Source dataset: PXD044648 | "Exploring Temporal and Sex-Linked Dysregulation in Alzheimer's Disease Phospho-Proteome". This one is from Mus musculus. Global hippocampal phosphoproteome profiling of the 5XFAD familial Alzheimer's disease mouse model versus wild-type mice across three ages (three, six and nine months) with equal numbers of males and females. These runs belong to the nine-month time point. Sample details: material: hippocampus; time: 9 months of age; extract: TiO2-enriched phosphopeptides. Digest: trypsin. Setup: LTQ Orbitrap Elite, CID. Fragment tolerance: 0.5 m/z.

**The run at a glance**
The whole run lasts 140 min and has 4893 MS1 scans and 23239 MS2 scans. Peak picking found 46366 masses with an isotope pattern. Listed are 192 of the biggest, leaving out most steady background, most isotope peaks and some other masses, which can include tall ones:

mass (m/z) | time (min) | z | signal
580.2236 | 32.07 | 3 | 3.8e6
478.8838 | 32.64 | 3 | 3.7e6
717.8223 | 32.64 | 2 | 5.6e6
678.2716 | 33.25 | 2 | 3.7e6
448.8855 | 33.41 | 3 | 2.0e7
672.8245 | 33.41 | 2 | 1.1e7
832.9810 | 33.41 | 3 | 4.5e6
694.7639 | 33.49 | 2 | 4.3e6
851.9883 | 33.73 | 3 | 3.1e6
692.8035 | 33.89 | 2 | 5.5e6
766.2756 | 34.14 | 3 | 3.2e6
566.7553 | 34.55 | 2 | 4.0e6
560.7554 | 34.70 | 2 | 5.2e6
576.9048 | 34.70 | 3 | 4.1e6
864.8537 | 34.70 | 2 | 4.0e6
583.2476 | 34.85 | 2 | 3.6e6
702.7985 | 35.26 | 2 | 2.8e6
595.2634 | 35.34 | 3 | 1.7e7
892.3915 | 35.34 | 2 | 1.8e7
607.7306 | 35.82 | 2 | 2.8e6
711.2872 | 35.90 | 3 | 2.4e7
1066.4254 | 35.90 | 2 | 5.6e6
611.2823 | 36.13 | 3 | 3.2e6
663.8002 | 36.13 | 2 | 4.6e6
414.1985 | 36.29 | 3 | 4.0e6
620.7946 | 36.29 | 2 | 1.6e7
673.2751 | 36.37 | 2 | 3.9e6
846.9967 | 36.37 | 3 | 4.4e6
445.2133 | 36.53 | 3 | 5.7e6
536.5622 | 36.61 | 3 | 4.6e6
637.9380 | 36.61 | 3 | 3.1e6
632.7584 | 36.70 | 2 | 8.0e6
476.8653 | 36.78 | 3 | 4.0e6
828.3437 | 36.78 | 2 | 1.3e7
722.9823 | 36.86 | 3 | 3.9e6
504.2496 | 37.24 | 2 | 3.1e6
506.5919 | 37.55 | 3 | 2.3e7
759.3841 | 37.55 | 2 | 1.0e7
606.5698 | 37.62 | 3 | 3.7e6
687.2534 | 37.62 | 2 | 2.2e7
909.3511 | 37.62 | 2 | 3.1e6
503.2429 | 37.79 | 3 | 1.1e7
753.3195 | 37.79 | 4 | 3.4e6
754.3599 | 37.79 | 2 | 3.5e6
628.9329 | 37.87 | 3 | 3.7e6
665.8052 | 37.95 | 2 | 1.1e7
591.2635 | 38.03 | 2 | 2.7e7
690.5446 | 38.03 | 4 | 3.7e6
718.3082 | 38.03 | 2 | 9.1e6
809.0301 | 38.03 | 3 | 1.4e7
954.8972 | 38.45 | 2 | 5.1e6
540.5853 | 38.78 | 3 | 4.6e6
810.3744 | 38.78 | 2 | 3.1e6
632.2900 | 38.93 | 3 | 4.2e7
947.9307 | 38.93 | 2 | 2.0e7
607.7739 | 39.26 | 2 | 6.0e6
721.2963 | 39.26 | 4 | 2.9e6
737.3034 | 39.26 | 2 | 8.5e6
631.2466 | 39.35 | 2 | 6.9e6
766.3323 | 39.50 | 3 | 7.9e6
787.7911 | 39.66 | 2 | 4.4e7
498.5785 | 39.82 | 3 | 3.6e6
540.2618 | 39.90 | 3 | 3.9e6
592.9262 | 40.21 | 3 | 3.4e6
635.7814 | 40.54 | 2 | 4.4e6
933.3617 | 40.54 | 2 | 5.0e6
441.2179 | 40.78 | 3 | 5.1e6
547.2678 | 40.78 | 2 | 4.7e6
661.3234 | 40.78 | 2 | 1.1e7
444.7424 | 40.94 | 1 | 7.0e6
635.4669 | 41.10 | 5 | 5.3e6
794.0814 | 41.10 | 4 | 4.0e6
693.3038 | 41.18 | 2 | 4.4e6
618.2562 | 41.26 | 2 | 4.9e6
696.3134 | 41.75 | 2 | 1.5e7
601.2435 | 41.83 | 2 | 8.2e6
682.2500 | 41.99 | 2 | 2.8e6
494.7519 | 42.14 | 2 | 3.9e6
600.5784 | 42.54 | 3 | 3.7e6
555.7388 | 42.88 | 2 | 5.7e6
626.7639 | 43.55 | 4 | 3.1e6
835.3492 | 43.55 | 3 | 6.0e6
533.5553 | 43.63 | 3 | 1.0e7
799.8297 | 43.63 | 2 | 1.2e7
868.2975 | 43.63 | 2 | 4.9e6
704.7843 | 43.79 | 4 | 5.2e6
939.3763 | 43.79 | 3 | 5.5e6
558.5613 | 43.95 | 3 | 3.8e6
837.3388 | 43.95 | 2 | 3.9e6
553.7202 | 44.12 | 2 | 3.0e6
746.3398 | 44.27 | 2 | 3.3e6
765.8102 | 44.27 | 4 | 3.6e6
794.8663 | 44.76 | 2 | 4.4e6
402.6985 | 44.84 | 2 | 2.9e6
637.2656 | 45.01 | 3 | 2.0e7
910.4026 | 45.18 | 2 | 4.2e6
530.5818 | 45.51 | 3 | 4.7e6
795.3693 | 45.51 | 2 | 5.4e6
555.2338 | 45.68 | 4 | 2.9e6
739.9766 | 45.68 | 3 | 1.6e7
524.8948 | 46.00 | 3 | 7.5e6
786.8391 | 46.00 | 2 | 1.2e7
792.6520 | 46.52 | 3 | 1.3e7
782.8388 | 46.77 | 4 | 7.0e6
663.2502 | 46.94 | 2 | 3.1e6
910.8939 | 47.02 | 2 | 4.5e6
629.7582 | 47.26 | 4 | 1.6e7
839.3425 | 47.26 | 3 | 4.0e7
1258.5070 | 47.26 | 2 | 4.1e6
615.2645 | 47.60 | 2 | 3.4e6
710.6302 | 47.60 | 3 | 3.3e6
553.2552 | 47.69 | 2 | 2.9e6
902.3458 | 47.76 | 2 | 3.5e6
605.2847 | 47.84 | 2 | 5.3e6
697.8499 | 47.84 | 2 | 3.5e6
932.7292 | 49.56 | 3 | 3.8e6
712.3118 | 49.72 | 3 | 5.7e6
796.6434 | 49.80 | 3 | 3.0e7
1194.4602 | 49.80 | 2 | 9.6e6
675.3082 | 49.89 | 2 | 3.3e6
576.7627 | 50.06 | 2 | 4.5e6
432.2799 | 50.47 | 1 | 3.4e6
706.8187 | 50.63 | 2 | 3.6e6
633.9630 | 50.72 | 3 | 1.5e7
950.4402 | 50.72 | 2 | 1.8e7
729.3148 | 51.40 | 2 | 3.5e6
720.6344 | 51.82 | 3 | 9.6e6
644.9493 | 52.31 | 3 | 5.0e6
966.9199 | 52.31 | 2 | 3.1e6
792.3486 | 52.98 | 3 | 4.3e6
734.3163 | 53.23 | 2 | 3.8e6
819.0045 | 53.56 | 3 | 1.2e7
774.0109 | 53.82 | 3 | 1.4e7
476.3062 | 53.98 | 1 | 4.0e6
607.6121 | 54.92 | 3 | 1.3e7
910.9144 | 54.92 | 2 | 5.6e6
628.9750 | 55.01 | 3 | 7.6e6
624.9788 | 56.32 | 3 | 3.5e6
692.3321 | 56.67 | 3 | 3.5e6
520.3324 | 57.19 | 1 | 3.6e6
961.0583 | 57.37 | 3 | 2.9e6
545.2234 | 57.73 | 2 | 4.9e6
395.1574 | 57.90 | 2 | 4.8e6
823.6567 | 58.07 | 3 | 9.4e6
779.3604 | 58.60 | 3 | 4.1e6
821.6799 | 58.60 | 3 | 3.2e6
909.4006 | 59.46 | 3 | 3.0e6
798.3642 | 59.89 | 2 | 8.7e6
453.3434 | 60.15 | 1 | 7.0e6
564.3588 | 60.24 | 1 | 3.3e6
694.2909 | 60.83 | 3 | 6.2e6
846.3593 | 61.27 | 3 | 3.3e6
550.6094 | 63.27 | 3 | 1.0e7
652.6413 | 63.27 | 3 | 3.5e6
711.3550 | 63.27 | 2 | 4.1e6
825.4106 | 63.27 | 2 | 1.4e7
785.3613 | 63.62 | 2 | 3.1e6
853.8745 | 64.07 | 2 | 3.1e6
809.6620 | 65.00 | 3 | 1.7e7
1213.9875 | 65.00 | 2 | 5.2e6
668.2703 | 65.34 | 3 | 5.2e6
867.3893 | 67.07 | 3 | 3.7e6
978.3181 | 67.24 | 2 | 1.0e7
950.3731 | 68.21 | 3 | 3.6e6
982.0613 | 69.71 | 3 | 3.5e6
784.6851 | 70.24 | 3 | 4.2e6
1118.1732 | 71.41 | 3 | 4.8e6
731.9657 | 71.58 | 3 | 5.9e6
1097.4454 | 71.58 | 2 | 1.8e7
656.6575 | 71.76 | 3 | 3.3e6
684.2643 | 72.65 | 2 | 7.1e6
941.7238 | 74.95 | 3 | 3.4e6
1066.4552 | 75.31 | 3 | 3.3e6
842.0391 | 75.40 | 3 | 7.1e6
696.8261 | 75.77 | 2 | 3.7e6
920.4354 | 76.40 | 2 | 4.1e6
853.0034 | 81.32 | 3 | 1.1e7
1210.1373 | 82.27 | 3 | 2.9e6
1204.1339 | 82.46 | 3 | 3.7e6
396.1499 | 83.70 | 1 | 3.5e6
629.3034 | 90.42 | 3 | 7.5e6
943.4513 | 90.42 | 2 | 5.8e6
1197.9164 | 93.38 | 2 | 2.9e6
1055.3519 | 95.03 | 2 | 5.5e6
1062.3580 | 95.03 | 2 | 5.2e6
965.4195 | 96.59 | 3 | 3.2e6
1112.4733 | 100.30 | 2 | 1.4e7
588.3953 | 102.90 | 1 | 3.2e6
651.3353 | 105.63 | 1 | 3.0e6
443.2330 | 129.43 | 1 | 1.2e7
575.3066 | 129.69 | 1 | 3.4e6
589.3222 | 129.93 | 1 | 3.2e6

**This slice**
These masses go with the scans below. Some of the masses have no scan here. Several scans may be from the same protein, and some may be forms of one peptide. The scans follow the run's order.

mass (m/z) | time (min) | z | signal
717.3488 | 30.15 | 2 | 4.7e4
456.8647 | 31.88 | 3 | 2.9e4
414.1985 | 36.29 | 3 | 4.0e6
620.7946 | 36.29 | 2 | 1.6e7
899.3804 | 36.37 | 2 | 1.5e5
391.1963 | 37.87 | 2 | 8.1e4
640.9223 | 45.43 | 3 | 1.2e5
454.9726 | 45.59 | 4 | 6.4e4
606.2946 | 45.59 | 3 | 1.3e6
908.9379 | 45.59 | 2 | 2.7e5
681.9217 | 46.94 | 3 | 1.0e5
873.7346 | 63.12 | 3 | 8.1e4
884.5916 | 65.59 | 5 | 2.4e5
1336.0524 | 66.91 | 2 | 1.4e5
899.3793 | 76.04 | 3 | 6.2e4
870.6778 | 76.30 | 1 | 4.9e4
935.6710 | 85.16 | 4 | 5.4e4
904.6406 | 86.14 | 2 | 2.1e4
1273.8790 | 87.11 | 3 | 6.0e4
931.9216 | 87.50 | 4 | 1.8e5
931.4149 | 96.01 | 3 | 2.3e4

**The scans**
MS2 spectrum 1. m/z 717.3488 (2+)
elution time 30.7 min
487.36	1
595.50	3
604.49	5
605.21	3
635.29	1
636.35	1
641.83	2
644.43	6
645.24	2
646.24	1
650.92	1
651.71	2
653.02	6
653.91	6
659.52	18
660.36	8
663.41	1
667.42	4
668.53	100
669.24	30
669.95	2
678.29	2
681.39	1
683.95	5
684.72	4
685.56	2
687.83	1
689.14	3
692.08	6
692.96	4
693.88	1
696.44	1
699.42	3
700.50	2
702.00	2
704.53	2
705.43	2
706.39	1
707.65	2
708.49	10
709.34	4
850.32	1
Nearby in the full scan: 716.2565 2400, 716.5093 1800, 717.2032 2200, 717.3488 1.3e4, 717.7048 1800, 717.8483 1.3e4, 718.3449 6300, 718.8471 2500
Hits:
1) KSEVQAHS(ph)PSRK [0.80]
2) KSEVQAHSPS(ph)RK [0.05]
Positional isomers that this scan does not fully resolve.
Source protein: Microtubule-associated protein 2 (Map2, P20357)
Peak assignments under the best match:
precursor-H3PO4++	668.53
precursor-H2O++	708.49

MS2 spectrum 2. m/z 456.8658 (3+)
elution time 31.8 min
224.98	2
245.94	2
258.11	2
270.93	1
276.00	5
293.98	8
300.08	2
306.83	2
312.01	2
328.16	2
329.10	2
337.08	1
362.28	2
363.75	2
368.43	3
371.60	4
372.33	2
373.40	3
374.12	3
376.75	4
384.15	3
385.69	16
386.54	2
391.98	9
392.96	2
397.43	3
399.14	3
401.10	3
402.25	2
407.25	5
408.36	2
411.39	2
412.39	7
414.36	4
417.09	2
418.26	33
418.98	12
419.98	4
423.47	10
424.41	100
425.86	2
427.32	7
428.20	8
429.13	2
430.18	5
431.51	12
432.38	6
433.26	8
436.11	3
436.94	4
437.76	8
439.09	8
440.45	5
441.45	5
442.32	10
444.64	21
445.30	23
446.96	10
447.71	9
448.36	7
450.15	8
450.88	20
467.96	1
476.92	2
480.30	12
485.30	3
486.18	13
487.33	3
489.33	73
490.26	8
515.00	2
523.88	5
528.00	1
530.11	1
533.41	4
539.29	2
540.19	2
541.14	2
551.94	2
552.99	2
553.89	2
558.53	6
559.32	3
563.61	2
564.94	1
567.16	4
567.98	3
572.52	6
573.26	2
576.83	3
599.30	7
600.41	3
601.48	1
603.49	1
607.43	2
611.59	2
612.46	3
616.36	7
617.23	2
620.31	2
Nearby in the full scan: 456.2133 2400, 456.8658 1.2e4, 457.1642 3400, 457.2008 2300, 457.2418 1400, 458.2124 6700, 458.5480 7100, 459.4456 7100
Hits:
1) HSS(ph)PSGHLSHSR [0.70]
2) HSSPS(ph)GHLSHSR [0.25]
Positional isomers that this scan does not fully resolve.
Source protein: Testis-expressed protein 2 (Tex2, Q6ZPJ0)
Peak assignments under the best match:
b3-H3PO4	293.98
b7++	385.69
b3	391.98
b3 13C	392.96
y3	399.14
precursor-H3PO4+++	424.41
b8++	442.32
precursor-H2O+++	450.88
y4	486.18
y4 13C	487.33
y9++	489.33
y5	599.30
y5 13C	600.41

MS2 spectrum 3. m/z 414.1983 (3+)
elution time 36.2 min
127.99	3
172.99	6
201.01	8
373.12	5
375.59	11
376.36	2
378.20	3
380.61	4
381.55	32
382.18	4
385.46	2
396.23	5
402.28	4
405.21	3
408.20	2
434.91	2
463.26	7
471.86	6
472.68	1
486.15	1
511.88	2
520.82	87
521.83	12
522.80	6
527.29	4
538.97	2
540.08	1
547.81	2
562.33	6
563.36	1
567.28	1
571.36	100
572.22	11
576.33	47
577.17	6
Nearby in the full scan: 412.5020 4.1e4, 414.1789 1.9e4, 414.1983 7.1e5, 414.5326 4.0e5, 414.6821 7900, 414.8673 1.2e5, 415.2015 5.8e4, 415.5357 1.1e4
Hits:
1) VTDGISKS(ph)PEK [0.90]
2) VTDGIS(ph)KSPEK [0.10]
Positional isomers that this scan does not fully resolve.
Source protein: Microtubule-associated protein 2 (Map2, P20357)
Peak assignments under the best match:
a2	172.99
b2	201.01
y10-NH3+++ or y10-H2O+++	375.59
y6++	378.20
precursor-H3PO4+++	381.55
y8++	463.26
y9-H3PO4++	471.86
b5	486.15
y9++	520.82
b10++	547.81
y10++	571.36

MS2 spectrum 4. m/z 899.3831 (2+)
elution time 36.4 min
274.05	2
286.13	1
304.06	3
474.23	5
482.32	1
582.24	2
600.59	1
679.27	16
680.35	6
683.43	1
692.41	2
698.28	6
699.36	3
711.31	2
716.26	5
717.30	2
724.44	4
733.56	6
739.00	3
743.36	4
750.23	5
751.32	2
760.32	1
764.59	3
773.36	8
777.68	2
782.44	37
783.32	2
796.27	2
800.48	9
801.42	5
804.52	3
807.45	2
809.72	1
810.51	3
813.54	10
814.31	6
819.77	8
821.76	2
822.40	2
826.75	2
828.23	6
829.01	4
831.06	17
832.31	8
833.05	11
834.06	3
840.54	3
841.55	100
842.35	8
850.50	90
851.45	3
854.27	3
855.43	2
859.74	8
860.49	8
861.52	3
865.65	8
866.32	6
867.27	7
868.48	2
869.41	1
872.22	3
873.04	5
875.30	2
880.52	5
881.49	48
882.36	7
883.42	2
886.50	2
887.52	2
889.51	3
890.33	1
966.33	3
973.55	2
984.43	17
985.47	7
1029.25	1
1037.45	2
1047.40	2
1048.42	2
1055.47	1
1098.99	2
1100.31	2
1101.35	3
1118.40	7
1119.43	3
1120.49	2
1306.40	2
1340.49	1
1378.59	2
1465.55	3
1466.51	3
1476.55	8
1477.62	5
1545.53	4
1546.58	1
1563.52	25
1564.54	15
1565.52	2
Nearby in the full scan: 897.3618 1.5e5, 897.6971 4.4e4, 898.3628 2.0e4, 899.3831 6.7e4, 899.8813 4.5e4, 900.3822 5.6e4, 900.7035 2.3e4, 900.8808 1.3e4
Hits:
1) HPSHSTS(ph)PSGPGDEVAR [0.50]
2) HPSHS(ph)TSPSGPGDEVAR [0.40]
Positional isomers that this scan does not fully resolve.
Source protein: Arfaptin-2 (Arfip2, Q8K221)
Peak assignments under the best match:
b3-H2O	304.06
y4	474.23
b7-H3PO4	716.26
b7-H3PO4 13C	717.30
y7	743.36
y15-H2O++	773.36
y15++	782.44
y8	800.48
y8 13C	801.42
b8-H3PO4	813.54
y16++	831.06
precursor-H3PO4++	850.50
y9	887.52
y10-H2O	966.33
y10	984.43
y10 13C	985.47
b10-H2O	1037.45
b13-H2O	1306.40
y14-H3PO4	1378.59
y15-H3PO4	1465.55
y15-H3PO4 13C	1466.51
y14	1476.55
y14 13C	1477.62
y15-H2O	1545.53
y15	1563.52
y15 13C	1564.54

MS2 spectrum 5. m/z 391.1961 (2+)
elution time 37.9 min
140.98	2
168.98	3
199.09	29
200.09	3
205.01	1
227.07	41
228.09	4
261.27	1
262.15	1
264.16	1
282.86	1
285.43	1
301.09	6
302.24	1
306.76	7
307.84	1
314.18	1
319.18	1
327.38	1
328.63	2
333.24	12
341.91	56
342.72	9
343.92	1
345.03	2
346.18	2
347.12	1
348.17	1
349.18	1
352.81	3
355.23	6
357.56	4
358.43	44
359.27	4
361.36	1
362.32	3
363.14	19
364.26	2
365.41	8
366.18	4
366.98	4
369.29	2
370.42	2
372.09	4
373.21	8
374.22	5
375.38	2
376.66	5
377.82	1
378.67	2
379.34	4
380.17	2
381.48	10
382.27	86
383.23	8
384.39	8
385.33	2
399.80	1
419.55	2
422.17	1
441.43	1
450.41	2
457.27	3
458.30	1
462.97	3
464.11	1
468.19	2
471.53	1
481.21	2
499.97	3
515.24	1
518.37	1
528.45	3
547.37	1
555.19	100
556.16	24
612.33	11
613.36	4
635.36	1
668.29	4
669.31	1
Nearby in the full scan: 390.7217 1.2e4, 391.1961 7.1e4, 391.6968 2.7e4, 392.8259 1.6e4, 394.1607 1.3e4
Hits:
1) LLSS(ph)PGK [0.95]
Source protein: Electroneutral sodium bicarbonate exchanger 1 (Slc4a8, Q8JZR6)
Peak assignments:
a2	199.09
b2	227.07
y3	301.09
precursor-H3PO4++	341.91
precursor-H2O++	382.27
y5-H3PO4	457.27
y5-H3PO4 13C	458.30
b4	481.21
y5	555.19
y5 13C	556.16
y6	668.29
y6 13C	669.31

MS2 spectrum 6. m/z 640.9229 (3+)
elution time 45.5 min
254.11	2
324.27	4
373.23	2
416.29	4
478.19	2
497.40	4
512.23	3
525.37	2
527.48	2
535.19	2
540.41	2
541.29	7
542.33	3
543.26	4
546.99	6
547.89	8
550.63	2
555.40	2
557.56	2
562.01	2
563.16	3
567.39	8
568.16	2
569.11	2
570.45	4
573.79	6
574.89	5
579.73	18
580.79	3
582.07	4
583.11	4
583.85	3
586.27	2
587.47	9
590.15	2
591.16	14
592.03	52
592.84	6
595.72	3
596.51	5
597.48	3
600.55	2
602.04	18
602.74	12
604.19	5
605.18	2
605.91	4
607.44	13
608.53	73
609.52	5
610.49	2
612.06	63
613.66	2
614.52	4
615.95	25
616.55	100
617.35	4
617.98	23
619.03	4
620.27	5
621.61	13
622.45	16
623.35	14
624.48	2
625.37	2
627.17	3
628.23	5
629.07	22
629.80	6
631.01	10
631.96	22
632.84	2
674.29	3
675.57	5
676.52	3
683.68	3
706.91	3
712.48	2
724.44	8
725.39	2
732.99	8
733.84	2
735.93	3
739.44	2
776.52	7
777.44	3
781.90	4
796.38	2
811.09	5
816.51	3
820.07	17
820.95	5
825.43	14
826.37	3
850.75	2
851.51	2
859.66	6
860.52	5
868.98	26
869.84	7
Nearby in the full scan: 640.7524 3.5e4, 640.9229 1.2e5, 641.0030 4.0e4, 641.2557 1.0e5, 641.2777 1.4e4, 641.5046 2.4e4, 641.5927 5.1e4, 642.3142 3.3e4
Hits:
1) SPSSDS(ph)WTC(cam)ADASTGRR [0.65]
2) SPSSDSWT(ph)C(cam)ADASTGRR [0.25]
3) SPSSDSWTC(cam)ADAS(ph)TGRR [0.05]
Positional isomers that this scan does not fully resolve.
Source protein: ADP-ribosylation factor GTPase-activating protein 1 (Arfgap1, Q9EPJ9)
Peak assignments under the best match:
b6-H3PO4	543.26
precursor-H3PO4+++	608.53
y16+++	612.06
y11-H2O++	631.96
y13-H3PO4++	732.99
y15-H3PO4++	820.07
y14++	825.43
y15++	868.98

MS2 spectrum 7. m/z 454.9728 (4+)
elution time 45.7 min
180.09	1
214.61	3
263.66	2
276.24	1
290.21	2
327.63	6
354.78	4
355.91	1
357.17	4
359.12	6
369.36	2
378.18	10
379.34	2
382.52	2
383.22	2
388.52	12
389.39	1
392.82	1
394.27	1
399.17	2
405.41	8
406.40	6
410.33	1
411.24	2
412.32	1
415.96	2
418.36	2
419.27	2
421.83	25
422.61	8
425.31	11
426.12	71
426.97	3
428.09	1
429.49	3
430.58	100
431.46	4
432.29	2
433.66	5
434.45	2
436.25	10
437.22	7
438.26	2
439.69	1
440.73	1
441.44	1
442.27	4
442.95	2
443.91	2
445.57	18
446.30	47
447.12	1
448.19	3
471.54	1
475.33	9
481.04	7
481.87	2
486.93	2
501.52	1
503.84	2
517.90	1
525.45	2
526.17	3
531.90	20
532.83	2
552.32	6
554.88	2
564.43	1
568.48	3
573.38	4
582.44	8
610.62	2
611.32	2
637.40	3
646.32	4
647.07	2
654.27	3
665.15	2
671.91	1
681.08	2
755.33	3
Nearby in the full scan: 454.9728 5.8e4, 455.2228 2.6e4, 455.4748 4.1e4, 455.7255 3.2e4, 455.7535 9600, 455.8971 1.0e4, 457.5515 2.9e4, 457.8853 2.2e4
Hits:
1) ARVDHGAEIITQS(ph)PSR [0.98]
Source protein: Microtubule-associated protein 2 (Map2, P20357)
Peak assignments:
y3	359.12
y6++	378.18
b11+++	388.52
b4-NH3	425.31
precursor-H3PO4++++	430.58
b9++	475.33
y4	526.17
b10++	531.90
b12++	646.32
y5	654.27
y6	755.33

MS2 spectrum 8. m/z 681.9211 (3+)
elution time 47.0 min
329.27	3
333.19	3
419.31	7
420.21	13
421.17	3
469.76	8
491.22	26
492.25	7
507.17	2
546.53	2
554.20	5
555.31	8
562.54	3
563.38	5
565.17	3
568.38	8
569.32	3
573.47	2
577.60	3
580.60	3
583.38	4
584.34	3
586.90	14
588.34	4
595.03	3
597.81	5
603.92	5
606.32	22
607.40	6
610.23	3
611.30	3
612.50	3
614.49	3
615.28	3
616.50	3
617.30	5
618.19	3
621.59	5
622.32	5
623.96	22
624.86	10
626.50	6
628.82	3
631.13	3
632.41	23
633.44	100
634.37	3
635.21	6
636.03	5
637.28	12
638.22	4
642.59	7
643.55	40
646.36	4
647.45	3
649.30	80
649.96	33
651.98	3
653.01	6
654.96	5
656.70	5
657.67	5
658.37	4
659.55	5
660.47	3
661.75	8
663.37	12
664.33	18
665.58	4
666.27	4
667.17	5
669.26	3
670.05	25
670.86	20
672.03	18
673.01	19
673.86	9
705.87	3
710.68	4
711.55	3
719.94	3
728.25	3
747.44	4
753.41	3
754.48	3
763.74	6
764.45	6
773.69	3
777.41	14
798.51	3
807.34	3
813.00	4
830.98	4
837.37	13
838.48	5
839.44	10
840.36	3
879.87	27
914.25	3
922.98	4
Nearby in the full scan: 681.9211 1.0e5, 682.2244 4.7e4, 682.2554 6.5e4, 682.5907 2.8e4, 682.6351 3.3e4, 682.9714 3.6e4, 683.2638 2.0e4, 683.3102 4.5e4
Hits:
1) AKS(ph)PSSDS(ph)WTC(cam)ADASTGR [0.65]
2) AKSPS(ph)SDS(ph)WTC(cam)ADASTGR [0.10]
3) AKS(ph)PSSDSWT(ph)C(cam)ADASTGR [0.10]
4) AKSPSS(ph)DS(ph)WTC(cam)ADASTGR [0.05]
Positional isomers that this scan does not fully resolve.
Source protein: ADP-ribosylation factor GTPase-activating protein 1 (Arfgap1, Q9EPJ9)
Peak assignments under the best match:
y3	333.19
y4	420.21
y4 13C	421.17
y9++	469.76
y5	491.22
y5 13C	492.25
y6	606.32
y6 13C	607.40
y11-H2O++	637.28
precursor-H3PO4+++	649.30
b13++	777.41
y8	837.37
y8 13C	838.48
y15++	839.44

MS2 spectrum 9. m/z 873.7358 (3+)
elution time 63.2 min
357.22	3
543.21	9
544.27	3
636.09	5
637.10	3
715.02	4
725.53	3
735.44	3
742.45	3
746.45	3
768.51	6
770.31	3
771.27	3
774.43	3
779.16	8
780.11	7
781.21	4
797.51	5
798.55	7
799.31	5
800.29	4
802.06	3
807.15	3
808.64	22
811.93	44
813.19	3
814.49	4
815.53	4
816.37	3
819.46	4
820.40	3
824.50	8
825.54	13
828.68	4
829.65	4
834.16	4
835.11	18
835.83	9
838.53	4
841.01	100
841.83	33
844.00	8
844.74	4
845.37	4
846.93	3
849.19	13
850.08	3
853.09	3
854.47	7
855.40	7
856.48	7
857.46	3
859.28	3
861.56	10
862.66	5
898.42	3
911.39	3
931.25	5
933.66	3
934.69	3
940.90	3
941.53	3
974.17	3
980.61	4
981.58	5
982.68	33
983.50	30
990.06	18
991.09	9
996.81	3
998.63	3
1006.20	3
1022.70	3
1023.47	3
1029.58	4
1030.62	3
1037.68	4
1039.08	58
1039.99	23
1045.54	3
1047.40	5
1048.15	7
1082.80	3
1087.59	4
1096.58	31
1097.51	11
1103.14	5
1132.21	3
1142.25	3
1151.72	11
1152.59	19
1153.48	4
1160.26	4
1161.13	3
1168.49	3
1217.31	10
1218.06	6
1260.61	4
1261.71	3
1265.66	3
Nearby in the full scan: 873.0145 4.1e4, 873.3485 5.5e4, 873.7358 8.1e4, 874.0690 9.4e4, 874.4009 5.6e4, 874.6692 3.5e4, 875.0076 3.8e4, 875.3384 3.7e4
Hits:
1) VSLQDPSALATSKES(ph)S(ph)KDEEPLK [0.35]
2) VSLQDPSALATS(ph)KESS(ph)KDEEPLK [0.20]
3) VSLQDPSALATS(ph)KES(ph)SKDEEPLK [0.15]
4) VSLQDPSALAT(ph)SKESS(ph)KDEEPLK [0.10]
Positional isomers that this scan does not fully resolve.
Source protein: Microtubule-associated protein 2 (Map2, P20357)
Peak assignments under the best match:
y3	357.22
b5	543.21
b5 13C	544.27
y21-H3PO4+++	779.16
y21+++	811.93
b10	982.68
y18-H3PO4++	990.06
y18++	1039.08
y19++	1096.58
y20-H2O++	1151.72
b12-H2O	1152.59
b12-H2O 13C	1153.48
y21++	1217.31

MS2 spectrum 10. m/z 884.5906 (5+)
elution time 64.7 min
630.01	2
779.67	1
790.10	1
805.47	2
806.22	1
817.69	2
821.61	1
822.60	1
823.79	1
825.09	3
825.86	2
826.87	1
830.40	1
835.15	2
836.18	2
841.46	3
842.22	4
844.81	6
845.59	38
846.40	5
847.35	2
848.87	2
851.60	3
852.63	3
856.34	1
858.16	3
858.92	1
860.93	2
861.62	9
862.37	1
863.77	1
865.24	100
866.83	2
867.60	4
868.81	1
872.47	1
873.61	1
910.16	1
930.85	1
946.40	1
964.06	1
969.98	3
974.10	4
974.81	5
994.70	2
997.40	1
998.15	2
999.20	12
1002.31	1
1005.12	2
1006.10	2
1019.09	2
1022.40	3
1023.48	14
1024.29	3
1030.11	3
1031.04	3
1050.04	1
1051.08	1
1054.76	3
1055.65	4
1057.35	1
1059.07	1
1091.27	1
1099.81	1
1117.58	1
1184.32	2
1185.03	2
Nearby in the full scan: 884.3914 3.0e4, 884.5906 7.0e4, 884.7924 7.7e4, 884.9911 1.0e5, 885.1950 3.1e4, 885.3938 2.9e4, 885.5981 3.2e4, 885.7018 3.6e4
Hits: none found

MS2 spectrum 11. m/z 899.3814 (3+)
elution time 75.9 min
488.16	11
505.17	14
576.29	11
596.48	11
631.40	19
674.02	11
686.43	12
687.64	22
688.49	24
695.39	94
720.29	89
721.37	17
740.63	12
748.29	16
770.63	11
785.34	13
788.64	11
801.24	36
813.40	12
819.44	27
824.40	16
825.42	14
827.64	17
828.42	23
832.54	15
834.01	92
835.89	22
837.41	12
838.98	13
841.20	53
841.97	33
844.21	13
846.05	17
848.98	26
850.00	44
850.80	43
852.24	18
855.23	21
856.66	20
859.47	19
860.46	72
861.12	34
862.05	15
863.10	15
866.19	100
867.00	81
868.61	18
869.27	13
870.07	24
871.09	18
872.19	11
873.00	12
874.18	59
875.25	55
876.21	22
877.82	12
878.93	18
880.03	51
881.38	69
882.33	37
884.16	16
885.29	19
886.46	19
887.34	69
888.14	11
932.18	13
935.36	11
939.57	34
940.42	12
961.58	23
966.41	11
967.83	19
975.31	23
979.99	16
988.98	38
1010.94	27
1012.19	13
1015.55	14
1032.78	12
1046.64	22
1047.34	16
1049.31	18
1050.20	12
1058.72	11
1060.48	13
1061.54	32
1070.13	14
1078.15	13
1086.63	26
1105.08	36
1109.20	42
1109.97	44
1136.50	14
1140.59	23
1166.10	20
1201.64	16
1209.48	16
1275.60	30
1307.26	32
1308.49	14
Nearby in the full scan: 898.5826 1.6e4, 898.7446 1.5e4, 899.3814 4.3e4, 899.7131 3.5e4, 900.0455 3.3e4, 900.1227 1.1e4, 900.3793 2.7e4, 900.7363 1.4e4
Hits:
1) SDDGLSTAS(ph)S(ph)PEPGTSDLVGSASSALK [0.45]
2) SDDGLS(ph)TASS(ph)PEPGTSDLVGSASSALK [0.15]
3) SDDGLST(ph)ASS(ph)PEPGTSDLVGSASSALK [0.05]
4) SDDGLS(ph)TAS(ph)SPEPGTSDLVGSASSALK [0.05]
Positional isomers that this scan does not fully resolve.
Source protein: BCL11 transcription factor A (Bcl11a, Q9QYE3), if the peptide is right
Peak assignments under the best match:
b5	488.16
y5	505.17
y6	576.29
y15++	695.39
y8	720.29
y8 13C	721.37
y9	819.44
b17-H3PO4++	834.01
b18++	939.57
y19++	975.31
b19++	988.98
y20++	1010.94
y22++	1105.08
b12-H3PO4	1209.48
b26++ or y14-NH3	1275.60
b12	1307.26

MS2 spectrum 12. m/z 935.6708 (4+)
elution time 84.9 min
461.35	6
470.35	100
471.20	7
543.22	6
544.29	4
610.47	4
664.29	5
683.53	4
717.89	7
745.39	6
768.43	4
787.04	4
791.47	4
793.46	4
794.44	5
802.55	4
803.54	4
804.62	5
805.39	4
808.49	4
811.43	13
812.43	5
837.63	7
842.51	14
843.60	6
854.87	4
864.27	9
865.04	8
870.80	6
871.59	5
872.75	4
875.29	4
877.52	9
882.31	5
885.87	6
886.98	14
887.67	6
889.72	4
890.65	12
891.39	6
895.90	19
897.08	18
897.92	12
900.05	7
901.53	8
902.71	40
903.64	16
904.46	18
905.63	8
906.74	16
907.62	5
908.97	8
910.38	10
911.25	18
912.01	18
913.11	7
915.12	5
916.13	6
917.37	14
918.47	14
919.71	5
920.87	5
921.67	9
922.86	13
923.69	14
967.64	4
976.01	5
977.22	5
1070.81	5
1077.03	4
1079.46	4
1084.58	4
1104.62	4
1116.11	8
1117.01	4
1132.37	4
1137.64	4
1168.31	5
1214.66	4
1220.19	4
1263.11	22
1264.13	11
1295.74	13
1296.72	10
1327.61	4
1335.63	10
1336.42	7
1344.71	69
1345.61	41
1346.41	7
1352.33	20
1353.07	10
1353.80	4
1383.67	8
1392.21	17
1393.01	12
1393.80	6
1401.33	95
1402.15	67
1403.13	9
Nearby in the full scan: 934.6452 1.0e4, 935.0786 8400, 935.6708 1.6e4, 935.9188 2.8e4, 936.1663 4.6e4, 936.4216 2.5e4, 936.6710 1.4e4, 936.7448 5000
Hits:
1) GHDLSPLASDILTNTS(ph)GSM(ox)DEGDDYLPPTTPAVEK [0.25]
2) GHDLSPLASDILTNTSGS(ph)M(ox)DEGDDYLPPTTPAVEK [0.25]
3) GHDLS(ph)PLASDILTNTSGSM(ox)DEGDDYLPPTTPAVEK [0.15]
4) GHDLSPLASDILTNT(ph)SGSM(ox)DEGDDYLPPTTPAVEK [0.05]
Positional isomers that this scan does not fully resolve.
Source protein: Microtubule-associated protein 2 (Map2, P20357), if the peptide is right
Peak assignments under the best match:
y9++	470.35
y5	543.22
y7	745.39
b8	791.47
y8	842.51
y8 13C	843.60
precursor-H3PO4++++	911.25
y21-H3PO4++	1104.62
b24++	1263.11
b25-H3PO4++	1295.74
b25-H2O++	1335.63
b25++	1344.71
b26-H3PO4++	1352.33
b26-H2O++	1392.21
b26++	1401.33

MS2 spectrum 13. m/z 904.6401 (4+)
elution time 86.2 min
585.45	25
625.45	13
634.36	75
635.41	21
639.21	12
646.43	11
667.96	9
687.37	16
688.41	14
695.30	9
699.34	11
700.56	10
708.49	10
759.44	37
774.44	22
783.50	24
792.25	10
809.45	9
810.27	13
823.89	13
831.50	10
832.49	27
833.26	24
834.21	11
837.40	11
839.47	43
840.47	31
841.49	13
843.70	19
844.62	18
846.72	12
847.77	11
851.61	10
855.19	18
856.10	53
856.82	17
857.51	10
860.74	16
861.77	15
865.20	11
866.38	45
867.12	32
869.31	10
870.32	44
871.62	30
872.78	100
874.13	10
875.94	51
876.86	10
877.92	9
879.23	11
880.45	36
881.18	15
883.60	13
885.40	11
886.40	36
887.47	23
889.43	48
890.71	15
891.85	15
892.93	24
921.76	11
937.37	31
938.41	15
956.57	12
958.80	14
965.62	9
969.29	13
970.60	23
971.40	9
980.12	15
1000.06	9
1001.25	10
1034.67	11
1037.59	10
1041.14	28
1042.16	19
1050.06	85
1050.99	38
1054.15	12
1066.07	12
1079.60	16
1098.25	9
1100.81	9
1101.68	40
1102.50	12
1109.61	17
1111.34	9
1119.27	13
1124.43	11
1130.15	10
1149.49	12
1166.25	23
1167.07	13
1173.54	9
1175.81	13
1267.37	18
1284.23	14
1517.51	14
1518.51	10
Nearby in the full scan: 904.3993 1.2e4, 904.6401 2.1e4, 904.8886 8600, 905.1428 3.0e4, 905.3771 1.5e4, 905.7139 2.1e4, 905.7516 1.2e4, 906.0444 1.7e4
Hits:
1) LIPLDEEC(cam)AMDETPYVETLEPGGSGGS(ph)PDGAGGSK [0.70]
2) LIPLDEEC(cam)AMDETPYVETLEPGGS(ph)GGSPDGAGGSK [0.15]
Positional isomers that this scan does not fully resolve.
Source protein: Serine/threonine-protein phosphatase 1 regulatory subunit 10 (Ppp1r10, Q80W00)
Peak assignments under the best match:
y15++	634.36
y9	855.19
y19++	870.32
precursor-H3PO4++++	880.45
y11	969.29
b8	970.60
b8 13C	971.40
y22++	1050.06
b18++	1054.15
y23++	1100.81
b19-H2O++	1101.68
y15	1267.37
b13	1517.51
b13 13C	1518.51

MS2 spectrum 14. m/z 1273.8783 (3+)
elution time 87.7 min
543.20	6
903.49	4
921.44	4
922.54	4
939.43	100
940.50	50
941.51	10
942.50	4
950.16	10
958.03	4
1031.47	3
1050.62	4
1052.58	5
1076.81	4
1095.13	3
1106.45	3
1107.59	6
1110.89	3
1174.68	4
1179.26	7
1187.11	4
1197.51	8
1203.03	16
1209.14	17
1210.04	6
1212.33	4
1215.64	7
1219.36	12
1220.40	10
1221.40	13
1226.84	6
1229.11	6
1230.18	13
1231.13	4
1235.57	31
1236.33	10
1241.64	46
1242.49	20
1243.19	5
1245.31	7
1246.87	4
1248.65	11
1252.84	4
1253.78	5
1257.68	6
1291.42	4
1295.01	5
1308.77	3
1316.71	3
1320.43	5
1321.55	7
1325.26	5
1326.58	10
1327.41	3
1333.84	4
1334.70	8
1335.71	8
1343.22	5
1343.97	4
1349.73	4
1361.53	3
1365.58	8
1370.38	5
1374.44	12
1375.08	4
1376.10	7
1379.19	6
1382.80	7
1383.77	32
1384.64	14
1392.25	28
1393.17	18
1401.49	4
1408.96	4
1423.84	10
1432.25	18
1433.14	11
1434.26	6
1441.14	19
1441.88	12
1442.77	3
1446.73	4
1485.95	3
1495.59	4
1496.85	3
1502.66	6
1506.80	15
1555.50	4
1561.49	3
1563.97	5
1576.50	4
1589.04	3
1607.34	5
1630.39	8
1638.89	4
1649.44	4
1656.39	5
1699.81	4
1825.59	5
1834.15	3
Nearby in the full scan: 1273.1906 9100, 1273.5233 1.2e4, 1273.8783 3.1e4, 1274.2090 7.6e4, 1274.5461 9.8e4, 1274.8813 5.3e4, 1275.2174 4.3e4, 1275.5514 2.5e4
Hits:
1) GHDLS(ph)PLAS(ph)DILTNTSGSM(ox)DEGDDYLPPTTPAVEK [0.35]
2) GHDLS(ph)PLASDILTNTS(ph)GSM(ox)DEGDDYLPPTTPAVEK [0.10]
3) GHDLS(ph)PLASDILTNTSGS(ph)M(ox)DEGDDYLPPTTPAVEK [0.10]
4) GHDLSPLASDILTNTS(ph)GS(ph)M(ox)DEGDDYLPPTTPAVEK [0.05]
Positional isomers that this scan does not fully resolve.
Source protein: Microtubule-associated protein 2 (Map2, P20357), if the peptide is right
Peak assignments under the best match:
y5	543.20
y9	939.43
y9 13C	940.50
y10	1052.58
b20++	1095.13
y11	1215.64
y23++	1221.40
precursor-H3PO4+++	1241.64
b12-H2O	1361.53
b26-H2O++	1432.25
b26++	1441.14
y14	1502.66
b31-H3PO4++	1638.89

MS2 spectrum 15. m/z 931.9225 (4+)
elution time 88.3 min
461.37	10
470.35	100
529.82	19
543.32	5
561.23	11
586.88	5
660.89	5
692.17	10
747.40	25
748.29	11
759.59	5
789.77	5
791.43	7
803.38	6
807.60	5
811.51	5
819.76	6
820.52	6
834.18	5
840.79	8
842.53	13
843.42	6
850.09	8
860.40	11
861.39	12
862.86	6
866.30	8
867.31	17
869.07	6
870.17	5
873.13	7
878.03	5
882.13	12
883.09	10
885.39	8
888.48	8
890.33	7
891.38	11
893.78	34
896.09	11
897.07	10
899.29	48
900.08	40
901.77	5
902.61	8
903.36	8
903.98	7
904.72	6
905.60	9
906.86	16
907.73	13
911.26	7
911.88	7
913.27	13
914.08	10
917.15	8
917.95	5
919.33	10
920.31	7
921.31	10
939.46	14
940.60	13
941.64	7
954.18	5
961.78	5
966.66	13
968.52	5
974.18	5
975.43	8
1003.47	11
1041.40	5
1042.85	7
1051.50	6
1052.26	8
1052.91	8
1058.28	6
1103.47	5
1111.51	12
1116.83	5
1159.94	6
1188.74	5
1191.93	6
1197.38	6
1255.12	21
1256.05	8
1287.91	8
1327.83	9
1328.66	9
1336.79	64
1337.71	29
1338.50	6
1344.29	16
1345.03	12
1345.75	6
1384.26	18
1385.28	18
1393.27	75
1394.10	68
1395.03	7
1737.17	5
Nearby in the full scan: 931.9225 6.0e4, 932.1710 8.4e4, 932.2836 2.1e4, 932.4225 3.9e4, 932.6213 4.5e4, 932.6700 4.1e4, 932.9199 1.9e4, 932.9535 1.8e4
Hits:
1) GHDLSPLASDILTNTSGS(ph)MDEGDDYLPPTTPAVEK at M+1 [0.40]
2) GHDLSPLASDILTNTS(ph)GSMDEGDDYLPPTTPAVEK at M+1 [0.15]
3) GHDLSPLASDILTNT(ph)SGSMDEGDDYLPPTTPAVEK at M+1 [0.10]
4) GHDLS(ph)PLASDILTNTSGSMDEGDDYLPPTTPAVEK at M+1 [0.10]
Positional isomers that this scan does not fully resolve.
Source protein: Microtubule-associated protein 2 (Map2, P20357), if the peptide is right
Peak assignments under the best match:
y9++	470.35
y5	543.32
b13++	660.89
b8	791.43
b17++	840.79
y8	842.53
y8 13C	843.42
b9-H2O	860.40
y9 or y17++	939.46
y18-H3PO4++	974.18
b10-H2O	975.43
y19++	1051.50
b21++	1111.51
b24++	1255.12
b25++	1336.79
b26-H3PO4++	1344.29
b26-H2O++	1384.26
b26++	1393.27

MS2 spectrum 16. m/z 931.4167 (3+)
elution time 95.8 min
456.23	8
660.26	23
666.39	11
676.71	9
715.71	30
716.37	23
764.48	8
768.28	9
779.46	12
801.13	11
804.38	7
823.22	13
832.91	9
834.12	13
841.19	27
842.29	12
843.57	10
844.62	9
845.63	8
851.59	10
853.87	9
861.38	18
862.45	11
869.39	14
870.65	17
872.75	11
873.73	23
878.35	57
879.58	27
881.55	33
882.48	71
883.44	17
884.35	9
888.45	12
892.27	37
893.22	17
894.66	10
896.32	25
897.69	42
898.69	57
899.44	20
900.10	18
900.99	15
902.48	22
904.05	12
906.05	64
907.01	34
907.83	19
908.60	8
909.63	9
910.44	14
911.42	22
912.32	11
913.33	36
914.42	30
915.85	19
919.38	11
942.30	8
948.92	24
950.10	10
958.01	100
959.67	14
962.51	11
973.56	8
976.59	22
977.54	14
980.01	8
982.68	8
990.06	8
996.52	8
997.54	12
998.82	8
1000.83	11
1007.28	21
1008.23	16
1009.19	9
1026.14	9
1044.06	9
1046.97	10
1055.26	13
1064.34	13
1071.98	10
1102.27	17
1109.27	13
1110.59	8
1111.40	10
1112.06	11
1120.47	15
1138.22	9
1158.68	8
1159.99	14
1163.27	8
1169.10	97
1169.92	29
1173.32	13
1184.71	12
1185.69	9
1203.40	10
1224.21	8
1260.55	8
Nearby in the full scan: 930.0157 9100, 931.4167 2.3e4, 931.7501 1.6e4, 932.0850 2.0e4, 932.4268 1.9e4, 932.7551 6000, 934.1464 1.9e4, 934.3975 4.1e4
Hits:
1) ENVIPLLVTS(ph)NSDQFLTT(ph)PDGDEK [0.55]
2) ENVIPLLVTSNS(ph)DQFLTT(ph)PDGDEK [0.20]
3) ENVIPLLVT(ph)SNSDQFLTT(ph)PDGDEK [0.10]
Positional isomers that this scan does not fully resolve.
Source protein: Transmembrane anterior posterior transformation protein 1 (Tapt1, Q4VBD2)
Peak assignments under the best match:
b4	456.23
y6	660.26
b6	666.39
b7	779.46
y7	841.19
y7 13C	842.29
b15++	869.39
b8	878.35
precursor-H3PO4+++	898.69
y8	942.30
y16++	958.01
b17++	976.59
y17++	1007.28
y9	1055.26
y20++	1169.10
b11	1260.55

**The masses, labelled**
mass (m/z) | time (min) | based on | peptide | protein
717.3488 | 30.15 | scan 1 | KSEVQAHS(ph)PSRK (site uncertain) | Map2
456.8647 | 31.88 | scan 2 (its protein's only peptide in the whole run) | HSS(ph)PSGHLSHSR (site uncertain) | Tex2 (rests on one peptide)
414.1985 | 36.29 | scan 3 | VTDGISKS(ph)PEK (site uncertain) | Map2
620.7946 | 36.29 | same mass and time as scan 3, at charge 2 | VTDGISKS(ph)PEK (site uncertain) | Map2
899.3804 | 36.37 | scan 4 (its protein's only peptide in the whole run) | HPSHSTS(ph)PSGPGDEVAR (site uncertain) | Arfip2 (rests on one peptide)
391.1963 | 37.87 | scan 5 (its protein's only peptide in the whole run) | LLSS(ph)PGK | Slc4a8 (rests on one peptide)
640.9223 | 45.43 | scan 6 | SPSSDS(ph)WTC(cam)ADASTGRR (site uncertain) | Arfgap1
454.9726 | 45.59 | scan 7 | ARVDHGAEIITQS(ph)PSR | Map2
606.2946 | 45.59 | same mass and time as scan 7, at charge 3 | ARVDHGAEIITQS(ph)PSR | Map2
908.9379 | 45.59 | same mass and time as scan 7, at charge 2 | ARVDHGAEIITQS(ph)PSR | Map2
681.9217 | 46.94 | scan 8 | AKS(ph)PSSDS(ph)WTC(cam)ADASTGR (site uncertain) | Arfgap1
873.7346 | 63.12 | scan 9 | VSLQDPSALATSKES(ph)S(ph)KDEEPLK (site uncertain) | Map2
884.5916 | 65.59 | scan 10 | unassigned | -
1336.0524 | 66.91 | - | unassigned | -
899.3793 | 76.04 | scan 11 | SDDGLSTAS(ph)S(ph)PEPGTSDLVGSASSALK (only a guess) | Bcl11a, if the peptide is right
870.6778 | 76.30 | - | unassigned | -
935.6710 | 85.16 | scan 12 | GHDLSPLASDILTNTS(ph)GSM(ox)DEGDDYLPPTTPAVEK (only a guess) | Map2, if the peptide is right
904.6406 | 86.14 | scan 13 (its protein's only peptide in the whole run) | LIPLDEEC(cam)AMDETPYVETLEPGGSGGS(ph)PDGAGGSK (site uncertain) | Ppp1r10 (rests on one peptide)
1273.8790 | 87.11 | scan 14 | GHDLS(ph)PLAS(ph)DILTNTSGSM(ox)DEGDDYLPPTTPAVEK (only a guess) | Map2, if the peptide is right
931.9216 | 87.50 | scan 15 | GHDLSPLASDILTNTSGS(ph)MDEGDDYLPPTTPAVEK at M+1 (only a guess) | Map2, if the peptide is right
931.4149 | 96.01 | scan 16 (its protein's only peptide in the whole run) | ENVIPLLVTS(ph)NSDQFLTT(ph)PDGDEK (site uncertain) | Tapt1 (rests on one peptide)

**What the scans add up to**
- Scans 1, 3, 7 and 9: 4 peptides of Microtubule-associated protein 2 (Map2, P20357). These scans cover residues 350-372, 1478-1489, 1532-1542 and 1771-1786 of its 1828 residues. Scans 12, 14 and 15 may belong here too.
- Scans 6 and 8: 2 peptides of ADP-ribosylation factor GTPase-activating protein 1 (Arfgap1, Q9EPJ9). These scans cover residues 340-358 of its 414 residues.